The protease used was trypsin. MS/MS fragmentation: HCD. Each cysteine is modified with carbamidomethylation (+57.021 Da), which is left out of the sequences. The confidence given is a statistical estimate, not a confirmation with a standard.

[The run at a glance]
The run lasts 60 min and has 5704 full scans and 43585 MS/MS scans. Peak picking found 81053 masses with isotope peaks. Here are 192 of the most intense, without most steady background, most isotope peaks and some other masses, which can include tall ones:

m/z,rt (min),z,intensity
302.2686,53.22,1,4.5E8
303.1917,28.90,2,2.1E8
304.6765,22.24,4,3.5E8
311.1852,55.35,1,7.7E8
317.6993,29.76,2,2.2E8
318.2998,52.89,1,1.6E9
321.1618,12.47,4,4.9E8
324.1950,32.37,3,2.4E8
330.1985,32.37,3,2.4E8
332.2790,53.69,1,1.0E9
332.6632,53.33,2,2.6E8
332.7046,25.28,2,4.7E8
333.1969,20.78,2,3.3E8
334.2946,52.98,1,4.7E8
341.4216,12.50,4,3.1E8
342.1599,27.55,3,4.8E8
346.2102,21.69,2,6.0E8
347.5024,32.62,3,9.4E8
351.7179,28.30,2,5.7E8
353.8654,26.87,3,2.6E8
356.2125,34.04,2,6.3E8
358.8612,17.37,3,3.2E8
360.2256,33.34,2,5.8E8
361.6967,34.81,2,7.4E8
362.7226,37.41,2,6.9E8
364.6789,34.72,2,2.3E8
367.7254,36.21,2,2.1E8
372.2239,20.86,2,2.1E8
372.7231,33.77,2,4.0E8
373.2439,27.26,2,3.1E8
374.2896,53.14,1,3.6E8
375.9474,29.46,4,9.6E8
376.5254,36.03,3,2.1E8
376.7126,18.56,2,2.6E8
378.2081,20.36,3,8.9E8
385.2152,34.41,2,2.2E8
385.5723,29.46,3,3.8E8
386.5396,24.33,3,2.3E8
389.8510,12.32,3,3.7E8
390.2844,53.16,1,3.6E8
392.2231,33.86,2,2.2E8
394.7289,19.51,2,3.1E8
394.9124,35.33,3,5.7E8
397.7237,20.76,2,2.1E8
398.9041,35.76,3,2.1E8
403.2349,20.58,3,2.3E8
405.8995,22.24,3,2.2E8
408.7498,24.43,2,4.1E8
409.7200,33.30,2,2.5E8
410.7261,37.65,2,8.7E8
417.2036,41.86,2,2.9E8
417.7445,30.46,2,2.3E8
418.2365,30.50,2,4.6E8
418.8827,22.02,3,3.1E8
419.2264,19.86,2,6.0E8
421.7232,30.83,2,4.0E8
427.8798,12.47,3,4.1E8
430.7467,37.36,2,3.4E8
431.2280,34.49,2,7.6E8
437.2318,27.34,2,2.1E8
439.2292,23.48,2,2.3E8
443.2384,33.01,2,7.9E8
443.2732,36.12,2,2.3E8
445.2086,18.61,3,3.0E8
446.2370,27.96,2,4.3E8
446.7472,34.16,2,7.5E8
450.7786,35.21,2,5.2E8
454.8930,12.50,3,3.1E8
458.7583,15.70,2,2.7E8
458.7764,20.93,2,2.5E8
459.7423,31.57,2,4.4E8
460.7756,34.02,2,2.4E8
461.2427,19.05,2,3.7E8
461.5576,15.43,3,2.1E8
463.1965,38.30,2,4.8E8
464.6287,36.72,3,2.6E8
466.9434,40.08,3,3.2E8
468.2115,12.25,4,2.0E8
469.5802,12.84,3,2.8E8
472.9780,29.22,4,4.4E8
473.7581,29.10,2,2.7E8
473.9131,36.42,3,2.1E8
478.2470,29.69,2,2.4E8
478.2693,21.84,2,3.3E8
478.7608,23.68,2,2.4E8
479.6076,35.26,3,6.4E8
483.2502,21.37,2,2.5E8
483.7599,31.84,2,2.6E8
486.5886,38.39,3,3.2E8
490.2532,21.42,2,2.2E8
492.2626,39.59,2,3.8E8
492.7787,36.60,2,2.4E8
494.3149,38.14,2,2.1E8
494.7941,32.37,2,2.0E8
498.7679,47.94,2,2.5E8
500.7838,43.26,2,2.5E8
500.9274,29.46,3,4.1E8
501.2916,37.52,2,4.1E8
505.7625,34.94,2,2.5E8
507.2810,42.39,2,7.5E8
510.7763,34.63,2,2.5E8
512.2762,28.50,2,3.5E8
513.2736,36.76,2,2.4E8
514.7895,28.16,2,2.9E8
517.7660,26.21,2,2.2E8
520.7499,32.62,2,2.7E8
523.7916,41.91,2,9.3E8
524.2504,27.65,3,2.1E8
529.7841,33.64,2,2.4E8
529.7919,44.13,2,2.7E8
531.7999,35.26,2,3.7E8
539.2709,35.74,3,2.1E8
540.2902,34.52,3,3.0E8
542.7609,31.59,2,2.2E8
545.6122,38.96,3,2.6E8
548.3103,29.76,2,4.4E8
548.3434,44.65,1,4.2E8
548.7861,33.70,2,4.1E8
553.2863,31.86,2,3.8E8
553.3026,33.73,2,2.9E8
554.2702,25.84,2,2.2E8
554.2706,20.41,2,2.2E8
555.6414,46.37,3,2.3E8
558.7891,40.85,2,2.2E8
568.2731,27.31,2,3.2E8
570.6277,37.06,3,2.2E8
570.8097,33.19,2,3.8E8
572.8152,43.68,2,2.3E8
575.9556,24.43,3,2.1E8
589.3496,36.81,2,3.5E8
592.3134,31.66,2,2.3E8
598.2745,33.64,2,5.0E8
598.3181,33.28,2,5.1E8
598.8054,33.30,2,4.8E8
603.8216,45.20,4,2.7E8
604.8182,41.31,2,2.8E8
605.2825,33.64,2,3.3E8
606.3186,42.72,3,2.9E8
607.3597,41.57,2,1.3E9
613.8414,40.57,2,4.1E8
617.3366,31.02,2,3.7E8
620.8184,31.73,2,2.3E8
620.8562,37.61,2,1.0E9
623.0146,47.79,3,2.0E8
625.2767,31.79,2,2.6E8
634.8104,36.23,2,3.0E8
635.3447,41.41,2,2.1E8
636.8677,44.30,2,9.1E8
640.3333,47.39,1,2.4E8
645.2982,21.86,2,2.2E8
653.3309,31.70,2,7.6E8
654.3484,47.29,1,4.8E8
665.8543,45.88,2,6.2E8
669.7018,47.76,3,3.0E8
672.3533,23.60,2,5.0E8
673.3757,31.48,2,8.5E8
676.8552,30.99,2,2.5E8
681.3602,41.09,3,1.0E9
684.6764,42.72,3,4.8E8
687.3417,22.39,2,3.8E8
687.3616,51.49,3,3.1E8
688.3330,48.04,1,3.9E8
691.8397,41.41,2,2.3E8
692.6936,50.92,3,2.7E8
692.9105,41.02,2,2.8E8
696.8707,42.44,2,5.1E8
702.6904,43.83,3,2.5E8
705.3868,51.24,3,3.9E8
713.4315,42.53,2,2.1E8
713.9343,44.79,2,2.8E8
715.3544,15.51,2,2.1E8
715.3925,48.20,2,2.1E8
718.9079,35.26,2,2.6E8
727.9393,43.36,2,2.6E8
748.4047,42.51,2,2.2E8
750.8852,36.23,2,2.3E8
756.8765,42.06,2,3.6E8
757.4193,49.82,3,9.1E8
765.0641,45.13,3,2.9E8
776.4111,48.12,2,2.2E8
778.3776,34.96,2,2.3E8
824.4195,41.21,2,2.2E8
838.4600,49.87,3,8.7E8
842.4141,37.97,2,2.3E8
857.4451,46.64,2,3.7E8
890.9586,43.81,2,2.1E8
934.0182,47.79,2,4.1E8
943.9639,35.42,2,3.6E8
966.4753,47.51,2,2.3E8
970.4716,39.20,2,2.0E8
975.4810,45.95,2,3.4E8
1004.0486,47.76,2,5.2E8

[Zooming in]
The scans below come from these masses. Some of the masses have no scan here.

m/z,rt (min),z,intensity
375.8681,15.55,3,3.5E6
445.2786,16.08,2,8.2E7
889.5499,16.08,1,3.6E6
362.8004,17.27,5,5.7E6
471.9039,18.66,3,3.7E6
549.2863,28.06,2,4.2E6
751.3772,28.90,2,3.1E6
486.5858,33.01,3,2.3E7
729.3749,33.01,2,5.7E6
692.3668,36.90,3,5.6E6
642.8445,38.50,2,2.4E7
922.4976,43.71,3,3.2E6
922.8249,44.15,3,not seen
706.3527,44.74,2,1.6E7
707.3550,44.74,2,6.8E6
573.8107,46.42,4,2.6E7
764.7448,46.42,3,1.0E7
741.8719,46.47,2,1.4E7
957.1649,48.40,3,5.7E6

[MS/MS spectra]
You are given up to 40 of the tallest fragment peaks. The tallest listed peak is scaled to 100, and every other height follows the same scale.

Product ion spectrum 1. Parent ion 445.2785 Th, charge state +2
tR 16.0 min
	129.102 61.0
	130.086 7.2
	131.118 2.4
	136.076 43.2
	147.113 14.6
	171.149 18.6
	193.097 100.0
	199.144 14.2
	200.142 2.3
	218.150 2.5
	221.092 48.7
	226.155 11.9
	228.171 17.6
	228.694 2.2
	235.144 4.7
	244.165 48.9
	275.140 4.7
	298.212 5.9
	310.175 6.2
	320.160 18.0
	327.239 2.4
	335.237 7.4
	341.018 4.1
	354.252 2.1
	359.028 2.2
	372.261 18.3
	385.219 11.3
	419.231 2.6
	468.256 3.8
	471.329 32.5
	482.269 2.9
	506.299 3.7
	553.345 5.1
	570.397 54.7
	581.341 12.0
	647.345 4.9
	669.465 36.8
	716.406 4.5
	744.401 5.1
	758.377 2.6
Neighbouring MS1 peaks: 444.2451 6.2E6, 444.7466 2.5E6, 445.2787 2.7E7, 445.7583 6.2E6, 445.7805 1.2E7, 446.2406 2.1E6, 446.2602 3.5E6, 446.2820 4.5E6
Matched peaks: y1 (147.113); y2 (244.165); y3 (372.261); y4 (471.329); y5 (570.397); y6 (669.465); y6^2 (335.237); b2 (221.092); b3 (320.160); b4 (419.231); y1-H2O (129.102); y1-NH3 (130.086); y2-H2O (226.155); y3-H2O (354.252); a2 (193.097); int(VV-CO) (171.149); int(VV) (199.144); int(VK) (228.171); int(VVV) (298.212); int(VVK) (327.239); immonium Y (136.076)
ID: GYVVVKPK, probability 0.99

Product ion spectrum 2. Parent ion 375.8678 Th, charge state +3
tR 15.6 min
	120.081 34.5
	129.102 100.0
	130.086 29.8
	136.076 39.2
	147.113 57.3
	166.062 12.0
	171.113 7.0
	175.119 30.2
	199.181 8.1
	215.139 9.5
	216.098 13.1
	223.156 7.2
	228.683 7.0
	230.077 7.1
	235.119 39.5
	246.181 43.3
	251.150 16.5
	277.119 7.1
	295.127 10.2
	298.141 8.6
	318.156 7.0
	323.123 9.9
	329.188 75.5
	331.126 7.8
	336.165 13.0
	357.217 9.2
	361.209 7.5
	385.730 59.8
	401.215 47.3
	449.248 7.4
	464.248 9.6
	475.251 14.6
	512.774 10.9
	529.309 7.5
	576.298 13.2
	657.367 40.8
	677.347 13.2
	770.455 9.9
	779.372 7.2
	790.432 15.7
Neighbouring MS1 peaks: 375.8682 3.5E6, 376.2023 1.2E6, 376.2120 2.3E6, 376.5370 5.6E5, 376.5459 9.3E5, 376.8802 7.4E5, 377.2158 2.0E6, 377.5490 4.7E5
Matched peaks: y1 (147.113); y2 (246.181); y3 (361.209); y4 (475.251); y5 (576.298); y6 (677.347); y7 (790.432); y8^2 (464.248); y9^2 (512.774); b3 (336.165); b4 (449.248); y1-H2O (129.102); y1-NH3 (130.086); b3-H2O (318.156); a2 (171.113); int(TND) (331.126)
ID: TPHLTTNDVK, probability 0.99

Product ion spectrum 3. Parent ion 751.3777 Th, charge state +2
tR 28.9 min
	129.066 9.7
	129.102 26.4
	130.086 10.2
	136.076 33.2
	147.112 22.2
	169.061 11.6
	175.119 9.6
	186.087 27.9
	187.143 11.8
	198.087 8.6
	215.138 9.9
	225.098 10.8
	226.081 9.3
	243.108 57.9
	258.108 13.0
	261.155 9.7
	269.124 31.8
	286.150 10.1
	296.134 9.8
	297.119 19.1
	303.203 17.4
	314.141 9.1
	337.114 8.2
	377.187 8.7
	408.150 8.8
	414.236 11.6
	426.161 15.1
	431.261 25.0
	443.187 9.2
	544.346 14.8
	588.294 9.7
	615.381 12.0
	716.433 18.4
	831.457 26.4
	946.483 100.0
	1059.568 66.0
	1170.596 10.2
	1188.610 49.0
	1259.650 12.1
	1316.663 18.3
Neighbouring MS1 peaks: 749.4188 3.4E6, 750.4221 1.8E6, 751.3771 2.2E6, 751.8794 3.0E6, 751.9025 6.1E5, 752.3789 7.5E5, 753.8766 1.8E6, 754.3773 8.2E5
Matched peaks: y1 (147.112); y3 (303.203); y4 (431.261); y5 (544.346); y6 (615.381); y7 (716.433); y8 (831.457); y9 (946.483); y10 (1059.568); y11 (1188.610); y12 (1259.650); y13 (1316.663); b2 (186.087); b3 (243.108); b5 (443.187); y1-H2O (129.102); y1-NH3 (130.086); y4-NH3 (414.236); y11-H2O (1170.596); b2-NH3 (169.061); b3-H2O (225.098); b3-NH3 (226.081); b4-H2O (296.134); b4-NH3 (297.119); b5-NH3 (426.161); int(GA) (129.066); int(GAE) (258.108)
ID: ANGAEIDDTAIQGVK, probability 0.98

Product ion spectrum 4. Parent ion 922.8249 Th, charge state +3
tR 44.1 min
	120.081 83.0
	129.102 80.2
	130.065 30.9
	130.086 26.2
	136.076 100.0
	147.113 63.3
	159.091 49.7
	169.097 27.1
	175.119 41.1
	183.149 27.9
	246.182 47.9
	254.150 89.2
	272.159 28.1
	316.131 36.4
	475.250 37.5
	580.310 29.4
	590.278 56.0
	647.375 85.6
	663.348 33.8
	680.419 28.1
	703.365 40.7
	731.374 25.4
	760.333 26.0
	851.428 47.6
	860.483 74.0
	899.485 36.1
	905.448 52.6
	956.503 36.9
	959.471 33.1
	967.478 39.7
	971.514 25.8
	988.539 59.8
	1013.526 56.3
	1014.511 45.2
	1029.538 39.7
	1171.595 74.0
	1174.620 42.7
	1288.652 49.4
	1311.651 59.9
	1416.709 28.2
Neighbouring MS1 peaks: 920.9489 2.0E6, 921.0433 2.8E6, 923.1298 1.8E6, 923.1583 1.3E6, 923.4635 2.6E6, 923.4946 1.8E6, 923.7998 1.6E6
Matched peaks: y1 (147.113); y2 (246.182); y5 (475.250); y6 (590.278); y7 (703.365); y9 (899.485); y10 (956.503); y11 (1013.526); y13 (1171.595); b6 (731.374); b9 (1029.538); y1-H2O (129.102); y1-NH3 (130.086); int(GPV) (254.150); immonium W (159.091)
ID: STKDWLVQAPILATAGTGGPVIN[Deamidated]GGDVK, probability 0.90

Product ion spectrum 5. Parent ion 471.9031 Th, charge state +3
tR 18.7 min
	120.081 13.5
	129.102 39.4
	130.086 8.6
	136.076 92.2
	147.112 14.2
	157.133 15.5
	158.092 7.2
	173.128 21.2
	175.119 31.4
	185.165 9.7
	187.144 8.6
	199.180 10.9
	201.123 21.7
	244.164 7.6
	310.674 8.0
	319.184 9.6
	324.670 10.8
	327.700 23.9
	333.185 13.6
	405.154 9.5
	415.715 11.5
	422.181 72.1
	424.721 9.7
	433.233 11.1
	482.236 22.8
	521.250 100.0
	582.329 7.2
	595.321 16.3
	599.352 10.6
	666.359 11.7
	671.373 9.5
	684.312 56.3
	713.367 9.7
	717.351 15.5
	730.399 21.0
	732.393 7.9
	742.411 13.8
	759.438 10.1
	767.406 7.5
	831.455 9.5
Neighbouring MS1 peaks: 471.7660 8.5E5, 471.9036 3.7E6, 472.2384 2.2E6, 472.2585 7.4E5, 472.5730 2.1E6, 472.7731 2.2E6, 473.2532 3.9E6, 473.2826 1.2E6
Matched peaks: y1 (175.119); y3 (422.181); y4 (521.250); y5 (684.312); b2^2 (129.102); b5 (599.352); y1-NH3 (158.092); y3-NH3 (405.154); b5-NH3 (582.329); b6-NH3 (713.367); immonium Y (136.076)
ID: KKDLNMYVSCR, probability 0.98

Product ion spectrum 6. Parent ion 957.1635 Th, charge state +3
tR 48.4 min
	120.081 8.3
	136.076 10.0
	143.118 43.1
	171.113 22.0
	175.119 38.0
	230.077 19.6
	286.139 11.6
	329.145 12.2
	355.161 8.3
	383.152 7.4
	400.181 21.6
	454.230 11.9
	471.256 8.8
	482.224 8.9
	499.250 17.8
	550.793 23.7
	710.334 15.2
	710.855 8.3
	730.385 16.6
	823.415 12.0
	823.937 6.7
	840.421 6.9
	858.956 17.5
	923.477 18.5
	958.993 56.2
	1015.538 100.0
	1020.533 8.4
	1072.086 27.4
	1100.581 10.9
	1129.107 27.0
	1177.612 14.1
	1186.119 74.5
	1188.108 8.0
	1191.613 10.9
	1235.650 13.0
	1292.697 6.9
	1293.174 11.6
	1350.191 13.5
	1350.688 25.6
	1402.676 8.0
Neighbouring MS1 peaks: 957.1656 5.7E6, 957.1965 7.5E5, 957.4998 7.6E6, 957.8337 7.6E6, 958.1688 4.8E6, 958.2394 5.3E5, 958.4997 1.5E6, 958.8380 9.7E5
Matched peaks: y1 (175.119); y6 (730.385); y9 (1100.581); y9^2 (550.793); y15^2 (858.956); y16^2 (923.477); y17^2 (958.993); y18^2 (1015.538); y19^2 (1072.086); y20^2 (1129.107); y21^2 (1186.119); y22^2 (1235.650); y24^2 (1350.191); b2 (171.113); b3 (286.139); b4 (400.181); b5 (499.250); b8 (840.421); y12-NH3 (1402.676); y21-NH3^2 (1177.612); b4-NH3 (383.152); b5-NH3 (482.224); a2 (143.118); a5 (471.256); int(DN) (230.077); int(VDN) (329.145); immonium F (120.081); y24^2 isotope (1350.688)
ID: AVDNVNNIIAEAIIGFDVRDQQAIDR, probability 0.99

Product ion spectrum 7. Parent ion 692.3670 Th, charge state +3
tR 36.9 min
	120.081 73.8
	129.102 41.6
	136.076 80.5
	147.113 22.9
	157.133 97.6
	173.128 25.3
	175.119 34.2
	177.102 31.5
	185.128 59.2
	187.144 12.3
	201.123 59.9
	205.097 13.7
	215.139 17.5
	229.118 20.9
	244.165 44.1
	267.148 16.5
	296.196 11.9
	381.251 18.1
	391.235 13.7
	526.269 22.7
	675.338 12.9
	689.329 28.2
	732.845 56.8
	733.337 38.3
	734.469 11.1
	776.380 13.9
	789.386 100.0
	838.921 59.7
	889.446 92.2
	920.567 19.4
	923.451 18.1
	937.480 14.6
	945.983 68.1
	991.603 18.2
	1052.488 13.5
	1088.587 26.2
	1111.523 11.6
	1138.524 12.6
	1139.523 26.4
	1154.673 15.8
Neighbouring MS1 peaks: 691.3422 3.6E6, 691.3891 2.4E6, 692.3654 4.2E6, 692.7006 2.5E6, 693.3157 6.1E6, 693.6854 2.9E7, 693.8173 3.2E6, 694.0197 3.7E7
Matched peaks: y1 (175.119); y8^2 (526.269); y11^2 (689.329); y12^2 (732.845); y13^2 (789.386); y14^2 (838.921); y15^2 (889.446); y16^2 (945.983); b2 (185.128); y16-NH3^2 (937.480); b4-H2O (381.251); a2 (157.133); int(TV-CO) (173.128); int(LT-CO) (187.144); int(TV) (201.123); int(LT) (215.139); immonium Y (136.076)
ID: AILTVLSPNDRNSYNLER, probability 0.90

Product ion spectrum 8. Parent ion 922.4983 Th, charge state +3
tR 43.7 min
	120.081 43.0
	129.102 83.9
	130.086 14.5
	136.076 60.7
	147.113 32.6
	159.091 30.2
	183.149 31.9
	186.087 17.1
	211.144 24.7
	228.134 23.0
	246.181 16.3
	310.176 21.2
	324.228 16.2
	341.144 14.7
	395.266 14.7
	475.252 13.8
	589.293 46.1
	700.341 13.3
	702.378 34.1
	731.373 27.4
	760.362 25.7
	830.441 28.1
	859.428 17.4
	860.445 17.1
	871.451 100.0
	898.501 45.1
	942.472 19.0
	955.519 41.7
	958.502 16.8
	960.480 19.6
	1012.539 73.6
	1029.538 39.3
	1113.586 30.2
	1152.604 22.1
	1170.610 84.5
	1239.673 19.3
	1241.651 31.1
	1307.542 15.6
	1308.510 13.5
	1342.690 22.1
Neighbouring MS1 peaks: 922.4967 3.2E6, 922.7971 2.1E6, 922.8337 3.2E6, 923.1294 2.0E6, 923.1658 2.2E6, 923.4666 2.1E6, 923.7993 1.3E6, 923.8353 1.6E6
Relative to scan 4, the neutral mass is about 0.98 Da lighter. Recurring here: scan 4's b6, b9, y1, y2 and y5. Shifted by that mass: that scan's y6 to 589.293, y7 to 702.378, y9 to 898.501, y10 to 955.519, y11 to 1012.539.
Matched peaks: y1 (147.113); y2 (246.181); y5 (475.252); y6 (589.293); y7 (702.378); y9 (898.501); y10 (955.519); y11 (1012.539); y12 (1113.586); y13 (1170.610); y14 (1241.651); y15 (1342.690); b6 (731.373); b7 (830.441); b8 (958.502); b9 (1029.538); b11 (1239.673); y1-H2O (129.102); y1-NH3 (130.086); y13-H2O (1152.604); int(PI-CO) (183.149); int(PI) (211.144); int(VQ) (228.134); int(PIL) (324.228); int(APIL) (395.266); immonium W (159.091)
ID: STKDWLVQAPILATAGTGGPVINGGDVK, probability 0.99

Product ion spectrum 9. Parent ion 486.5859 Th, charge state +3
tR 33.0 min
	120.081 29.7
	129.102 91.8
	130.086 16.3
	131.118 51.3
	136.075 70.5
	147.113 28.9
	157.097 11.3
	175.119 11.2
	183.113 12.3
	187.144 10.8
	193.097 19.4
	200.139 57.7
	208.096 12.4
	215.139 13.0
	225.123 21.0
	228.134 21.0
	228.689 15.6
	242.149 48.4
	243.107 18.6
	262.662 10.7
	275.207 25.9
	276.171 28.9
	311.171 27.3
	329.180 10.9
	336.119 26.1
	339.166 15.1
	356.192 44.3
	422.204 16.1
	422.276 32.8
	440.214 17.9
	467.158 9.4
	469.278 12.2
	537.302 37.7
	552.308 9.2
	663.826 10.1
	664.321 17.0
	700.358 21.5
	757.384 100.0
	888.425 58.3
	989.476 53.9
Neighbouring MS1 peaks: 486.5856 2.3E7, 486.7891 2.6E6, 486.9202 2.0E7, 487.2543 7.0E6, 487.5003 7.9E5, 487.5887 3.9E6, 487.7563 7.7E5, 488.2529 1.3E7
Matched peaks: y1 (147.113); y2 (275.207); y3 (422.276); y4 (537.302); y5 (700.358); y6 (757.384); y7 (888.425); y8 (989.476); b2 (242.149); b3 (356.192); b4 (469.278); y1-H2O (129.102); y1-NH3 (130.086); y11-H2O^2 (663.826); y11-NH3^2 (664.321); b2-NH3 (225.123); b3-NH3 (339.166); b5-H2O (552.308); int(LT-CO) (187.144); int(NL-CO) (200.139); int(LT) (215.139); int(NL) (228.134); int(QN) (243.107); int(FK) (276.171); int(NLT-H2O) (311.171); int(NLT) (329.180); int(GYD) (336.119); int(MGYD) (467.158); immonium F (120.081); immonium Y (136.075)
ID: LQNLTMGYDFKK, probability 0.99

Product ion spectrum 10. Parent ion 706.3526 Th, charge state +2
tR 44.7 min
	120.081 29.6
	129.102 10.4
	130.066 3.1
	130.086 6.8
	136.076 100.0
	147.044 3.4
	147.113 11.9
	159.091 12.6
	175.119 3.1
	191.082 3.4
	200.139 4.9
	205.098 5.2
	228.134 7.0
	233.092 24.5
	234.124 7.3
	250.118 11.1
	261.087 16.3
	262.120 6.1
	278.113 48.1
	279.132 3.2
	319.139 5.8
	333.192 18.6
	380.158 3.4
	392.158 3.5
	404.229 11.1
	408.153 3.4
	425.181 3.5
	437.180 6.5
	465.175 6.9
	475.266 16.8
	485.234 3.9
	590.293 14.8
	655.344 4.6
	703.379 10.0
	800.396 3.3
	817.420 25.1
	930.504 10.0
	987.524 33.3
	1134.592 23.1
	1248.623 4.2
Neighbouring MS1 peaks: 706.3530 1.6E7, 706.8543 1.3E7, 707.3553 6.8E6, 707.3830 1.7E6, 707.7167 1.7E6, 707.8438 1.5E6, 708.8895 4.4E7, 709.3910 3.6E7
Matched peaks: y1 (147.113); y2 (333.192); y3 (404.229); y4 (475.266); y5 (590.293); y6 (703.379); y7 (817.420); y8 (930.504); y9 (987.524); y10 (1134.592); b2 (278.113); b3 (425.181); y1-H2O (129.102); y1-NH3 (130.086); y7-NH3 (800.396); b2-NH3 (261.087); b3-NH3 (408.153); b4-NH3 (465.175); a2 (250.118); int(LN-CO) (200.139); int(FG) (205.098); int(LN) (228.134); int(NF-CO) (234.124); int(NF) (262.120); int(NFG) (319.139); immonium F (120.081); immonium Y (136.076); immonium W (159.091)
ID: YNFGLNLDAAWK, probability 0.99

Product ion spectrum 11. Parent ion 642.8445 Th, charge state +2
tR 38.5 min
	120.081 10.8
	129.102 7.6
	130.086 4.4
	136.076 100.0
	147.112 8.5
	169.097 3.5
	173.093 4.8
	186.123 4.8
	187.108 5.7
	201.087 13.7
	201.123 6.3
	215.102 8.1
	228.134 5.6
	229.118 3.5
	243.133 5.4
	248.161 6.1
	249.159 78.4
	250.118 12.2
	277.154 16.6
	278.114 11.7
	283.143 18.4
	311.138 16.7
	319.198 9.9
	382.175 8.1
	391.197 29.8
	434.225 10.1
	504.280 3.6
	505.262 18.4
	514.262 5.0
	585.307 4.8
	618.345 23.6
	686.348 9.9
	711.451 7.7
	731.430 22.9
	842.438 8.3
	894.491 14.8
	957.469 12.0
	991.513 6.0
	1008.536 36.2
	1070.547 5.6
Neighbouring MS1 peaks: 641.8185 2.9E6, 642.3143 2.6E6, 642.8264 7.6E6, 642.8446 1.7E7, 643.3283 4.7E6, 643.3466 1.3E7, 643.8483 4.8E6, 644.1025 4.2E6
Matched peaks: y1 (147.112); y2 (248.161); y3 (319.198); y4 (434.225); y5 (505.262); y6 (618.345); y7 (731.430); y8 (894.491); y9 (1008.536); b2 (277.154); b3 (391.197); y1-H2O (129.102); y1-NH3 (130.086); y9-NH3 (991.513); a2 (249.159); int(AT) (173.093); int(IN) (228.134); int(NY-CO) (250.118); int(NY) (278.114); int(INYL) (504.280); immonium Y (136.076)
ID: YINYLLADATK, probability 0.99

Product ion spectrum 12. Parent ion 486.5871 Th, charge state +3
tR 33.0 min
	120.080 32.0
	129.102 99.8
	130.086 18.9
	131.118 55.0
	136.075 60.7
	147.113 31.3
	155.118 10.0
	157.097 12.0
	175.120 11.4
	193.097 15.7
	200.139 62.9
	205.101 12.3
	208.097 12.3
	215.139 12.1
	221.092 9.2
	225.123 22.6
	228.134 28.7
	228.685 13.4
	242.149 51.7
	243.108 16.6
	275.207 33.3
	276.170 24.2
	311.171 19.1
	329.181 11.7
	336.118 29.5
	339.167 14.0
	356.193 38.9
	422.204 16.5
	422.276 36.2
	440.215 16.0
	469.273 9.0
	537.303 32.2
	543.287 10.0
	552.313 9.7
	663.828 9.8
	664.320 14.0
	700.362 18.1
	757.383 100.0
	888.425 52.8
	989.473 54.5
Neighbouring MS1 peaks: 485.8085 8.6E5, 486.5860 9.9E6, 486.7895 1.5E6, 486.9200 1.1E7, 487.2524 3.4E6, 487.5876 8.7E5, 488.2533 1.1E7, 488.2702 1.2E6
The same precursor as scan 9 and at about the same time. The peaks in common include that scan's y1, y2, y3, y4, y5, y6, y7 and y8.
Matched peaks: y1 (147.113); y2 (275.207); y3 (422.276); y4 (537.303); y5 (700.362); y6 (757.383); y7 (888.425); y8 (989.473); b2 (242.149); b3 (356.193); b4 (469.273); y1-H2O (129.102); y1-NH3 (130.086); y11-H2O^2 (663.828); y11-NH3^2 (664.320); b2-NH3 (225.123); b3-NH3 (339.167); b5-H2O (552.313); int(GY-CO) (193.097); int(NL-CO) (200.139); int(LT) (215.139); int(GY) (221.092); int(NL) (228.134); int(QN) (243.108); int(FK) (276.170); int(NLT-H2O) (311.171); int(NLT) (329.181); int(GYD) (336.118); immonium F (120.080); immonium Y (136.075)
ID: LQNLTMGYDFKK, probability 0.99

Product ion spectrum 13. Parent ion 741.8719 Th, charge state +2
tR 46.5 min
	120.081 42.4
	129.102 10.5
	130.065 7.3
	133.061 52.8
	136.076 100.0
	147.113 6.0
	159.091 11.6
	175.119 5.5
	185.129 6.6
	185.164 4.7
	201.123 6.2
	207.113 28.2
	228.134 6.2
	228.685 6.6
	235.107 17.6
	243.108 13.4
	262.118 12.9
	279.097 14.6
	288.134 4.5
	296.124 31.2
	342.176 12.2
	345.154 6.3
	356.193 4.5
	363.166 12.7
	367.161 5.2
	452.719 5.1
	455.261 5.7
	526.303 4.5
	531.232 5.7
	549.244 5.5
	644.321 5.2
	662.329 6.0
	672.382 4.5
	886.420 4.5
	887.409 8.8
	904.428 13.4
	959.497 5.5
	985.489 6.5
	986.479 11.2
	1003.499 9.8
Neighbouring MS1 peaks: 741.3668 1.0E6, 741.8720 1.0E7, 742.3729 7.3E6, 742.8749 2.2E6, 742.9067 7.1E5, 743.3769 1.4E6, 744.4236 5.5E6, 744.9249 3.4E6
Matched peaks: y1 (133.061); y2 (296.124); y3 (367.161); b2 (262.118); b3 (363.166); b4 (549.244); b5 (662.329); b7 (904.428); b8 (1003.499); y2-NH3 (279.097); b3-H2O (345.154); b4-H2O (531.232); b5-H2O (644.321); b7-H2O (886.420); b7-NH3 (887.409); b8-H2O (985.489); b8-NH3 (986.479); int(IA) (185.129); int(AY-CO) (207.113); int(IN) (228.134); int(AY) (235.107); int(NQ) (243.108); int(TW) (288.134); int(NQV) (342.176); int(INQ) (356.193); int(INQV) (455.261); immonium F (120.081); immonium Y (136.076); immonium W (159.091)
ID: FNTWINQVIAYN, probability 0.99

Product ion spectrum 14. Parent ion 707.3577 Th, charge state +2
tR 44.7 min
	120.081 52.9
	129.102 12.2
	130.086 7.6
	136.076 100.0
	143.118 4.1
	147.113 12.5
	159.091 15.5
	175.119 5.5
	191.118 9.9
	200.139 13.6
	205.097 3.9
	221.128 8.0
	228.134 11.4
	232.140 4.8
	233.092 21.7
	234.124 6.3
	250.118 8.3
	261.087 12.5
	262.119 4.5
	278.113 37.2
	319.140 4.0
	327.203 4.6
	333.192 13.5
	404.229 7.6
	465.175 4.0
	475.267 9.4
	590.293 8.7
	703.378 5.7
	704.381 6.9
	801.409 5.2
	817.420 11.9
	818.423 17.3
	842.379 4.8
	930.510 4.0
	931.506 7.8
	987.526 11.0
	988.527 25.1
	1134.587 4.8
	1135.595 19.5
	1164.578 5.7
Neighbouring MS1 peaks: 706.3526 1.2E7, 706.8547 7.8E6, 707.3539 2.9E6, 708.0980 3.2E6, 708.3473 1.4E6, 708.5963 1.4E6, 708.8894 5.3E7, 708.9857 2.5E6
Matched peaks: y1 (147.113); y2 (333.192); y3 (404.229); y4 (475.267); y5 (590.293); y6 (703.378); y7 (817.420); y8 (930.510); y9 (987.526); y10 (1134.587); b2 (278.113); y1-H2O (129.102); y1-NH3 (130.086); b2-NH3 (261.087); b4-NH3 (465.175); a2 (250.118); int(LN-CO) (200.139); int(FG) (205.097); int(LN) (228.134); int(NF-CO) (234.124); int(NF) (262.119); int(NFG) (319.140); immonium F (120.081); immonium Y (136.076); immonium W (159.091); y6 isotope (704.381); y7 isotope (818.423); y8 isotope (931.506); y9 isotope (988.527); y10 isotope (1135.595)
ID: YNFGLNLDAAWK picked at isotope +2, probability 0.99

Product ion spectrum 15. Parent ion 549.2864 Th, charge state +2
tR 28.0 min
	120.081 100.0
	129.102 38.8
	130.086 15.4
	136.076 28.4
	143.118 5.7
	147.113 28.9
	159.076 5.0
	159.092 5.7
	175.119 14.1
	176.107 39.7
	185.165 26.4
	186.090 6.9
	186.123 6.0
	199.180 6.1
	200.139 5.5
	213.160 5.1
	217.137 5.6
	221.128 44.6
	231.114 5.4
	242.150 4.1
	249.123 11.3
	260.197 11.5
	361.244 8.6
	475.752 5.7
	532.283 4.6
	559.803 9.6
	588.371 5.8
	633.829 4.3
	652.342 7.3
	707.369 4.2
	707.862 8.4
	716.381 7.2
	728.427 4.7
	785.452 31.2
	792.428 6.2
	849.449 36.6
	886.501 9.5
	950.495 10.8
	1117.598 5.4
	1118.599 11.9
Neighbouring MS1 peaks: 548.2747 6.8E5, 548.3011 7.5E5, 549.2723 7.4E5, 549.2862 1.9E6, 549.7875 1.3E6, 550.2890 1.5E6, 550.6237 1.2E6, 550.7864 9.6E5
Matched peaks: y1 (147.113); y2 (260.197); y3 (361.244); y5 (588.371); y7 (792.428); y8 (849.449); y9 (950.495); y9^2 (475.752); b2 (249.123); y1-H2O (129.102); y1-NH3 (130.086); y7-CH4SO (728.427); y8-CH4SO (785.452); y9-CH4SO (886.501); b2-H2O (231.114); a2 (221.128); int(TG) (159.076); immonium F (120.081)
ID: FTGGM[Oxidation]NLTLK, probability 0.99

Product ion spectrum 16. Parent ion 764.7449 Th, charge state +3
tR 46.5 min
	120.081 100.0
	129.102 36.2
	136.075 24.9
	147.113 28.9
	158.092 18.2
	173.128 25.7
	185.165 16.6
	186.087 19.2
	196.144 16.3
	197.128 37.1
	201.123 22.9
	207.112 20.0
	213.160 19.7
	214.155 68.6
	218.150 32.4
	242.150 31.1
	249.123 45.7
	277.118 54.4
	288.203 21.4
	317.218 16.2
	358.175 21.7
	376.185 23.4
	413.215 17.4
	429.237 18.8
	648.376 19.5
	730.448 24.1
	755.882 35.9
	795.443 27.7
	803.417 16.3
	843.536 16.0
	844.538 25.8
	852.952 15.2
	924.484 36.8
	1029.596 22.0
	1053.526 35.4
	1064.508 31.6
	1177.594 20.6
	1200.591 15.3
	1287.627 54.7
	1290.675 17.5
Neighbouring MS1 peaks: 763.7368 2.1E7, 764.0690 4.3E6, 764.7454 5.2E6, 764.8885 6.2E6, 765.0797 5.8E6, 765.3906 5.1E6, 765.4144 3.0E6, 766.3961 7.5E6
Matched peaks: y3 (413.215); y3^2 (207.112); y9 (1064.508); y10 (1177.594); y11 (1290.675); y14^2 (803.417); y15^2 (852.952); b2 (277.118); b3 (376.185); b3-H2O (358.175); a2 (249.123); int(LVTD) (429.237); immonium F (120.081)
ID: EFVVLVTDVLITAHDNIHKE, probability 0.90
Likely co-fragmented peptide: QLSFEEFSMLVAK (2+, m/z 764.89): y1 (147.113); y2 (218.150); b2 (242.150); y3 (317.218); y6 (648.376); y7 (795.443); y8 (924.484); y9 (1053.526); y10 (1200.591); y11 (1287.627)

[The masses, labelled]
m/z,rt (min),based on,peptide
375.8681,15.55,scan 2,TPHLTTNDVK
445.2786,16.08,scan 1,GYVVVKPK
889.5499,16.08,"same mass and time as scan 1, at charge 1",GYVVVKPK
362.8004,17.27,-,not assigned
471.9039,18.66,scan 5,KKDLNMYVSCR
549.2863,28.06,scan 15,FTGGM[Oxidation]NLTLK
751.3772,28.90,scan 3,ANGAEIDDTAIQGVK
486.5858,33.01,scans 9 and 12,LQNLTMGYDFKK
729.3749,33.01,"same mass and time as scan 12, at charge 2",LQNLTMGYDFKK
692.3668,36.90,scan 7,AILTVLSPNDRNSYNLER
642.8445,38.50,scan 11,YINYLLADATK
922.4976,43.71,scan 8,STKDWLVQAPILATAGTGGPVINGGDVK
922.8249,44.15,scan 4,STKDWLVQAPILATAGTGGPVIN[Deamidated]GGDVK
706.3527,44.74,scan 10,YNFGLNLDAAWK
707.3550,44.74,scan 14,YNFGLNLDAAWK picked at isotope +2
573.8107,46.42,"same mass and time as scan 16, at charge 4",EFVVLVTDVLITAHDNIHKE
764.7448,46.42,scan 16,EFVVLVTDVLITAHDNIHKE
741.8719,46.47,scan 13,FNTWINQVIAYN
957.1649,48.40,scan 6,AVDNVNNIIAEAIIGFDVRDQQAIDR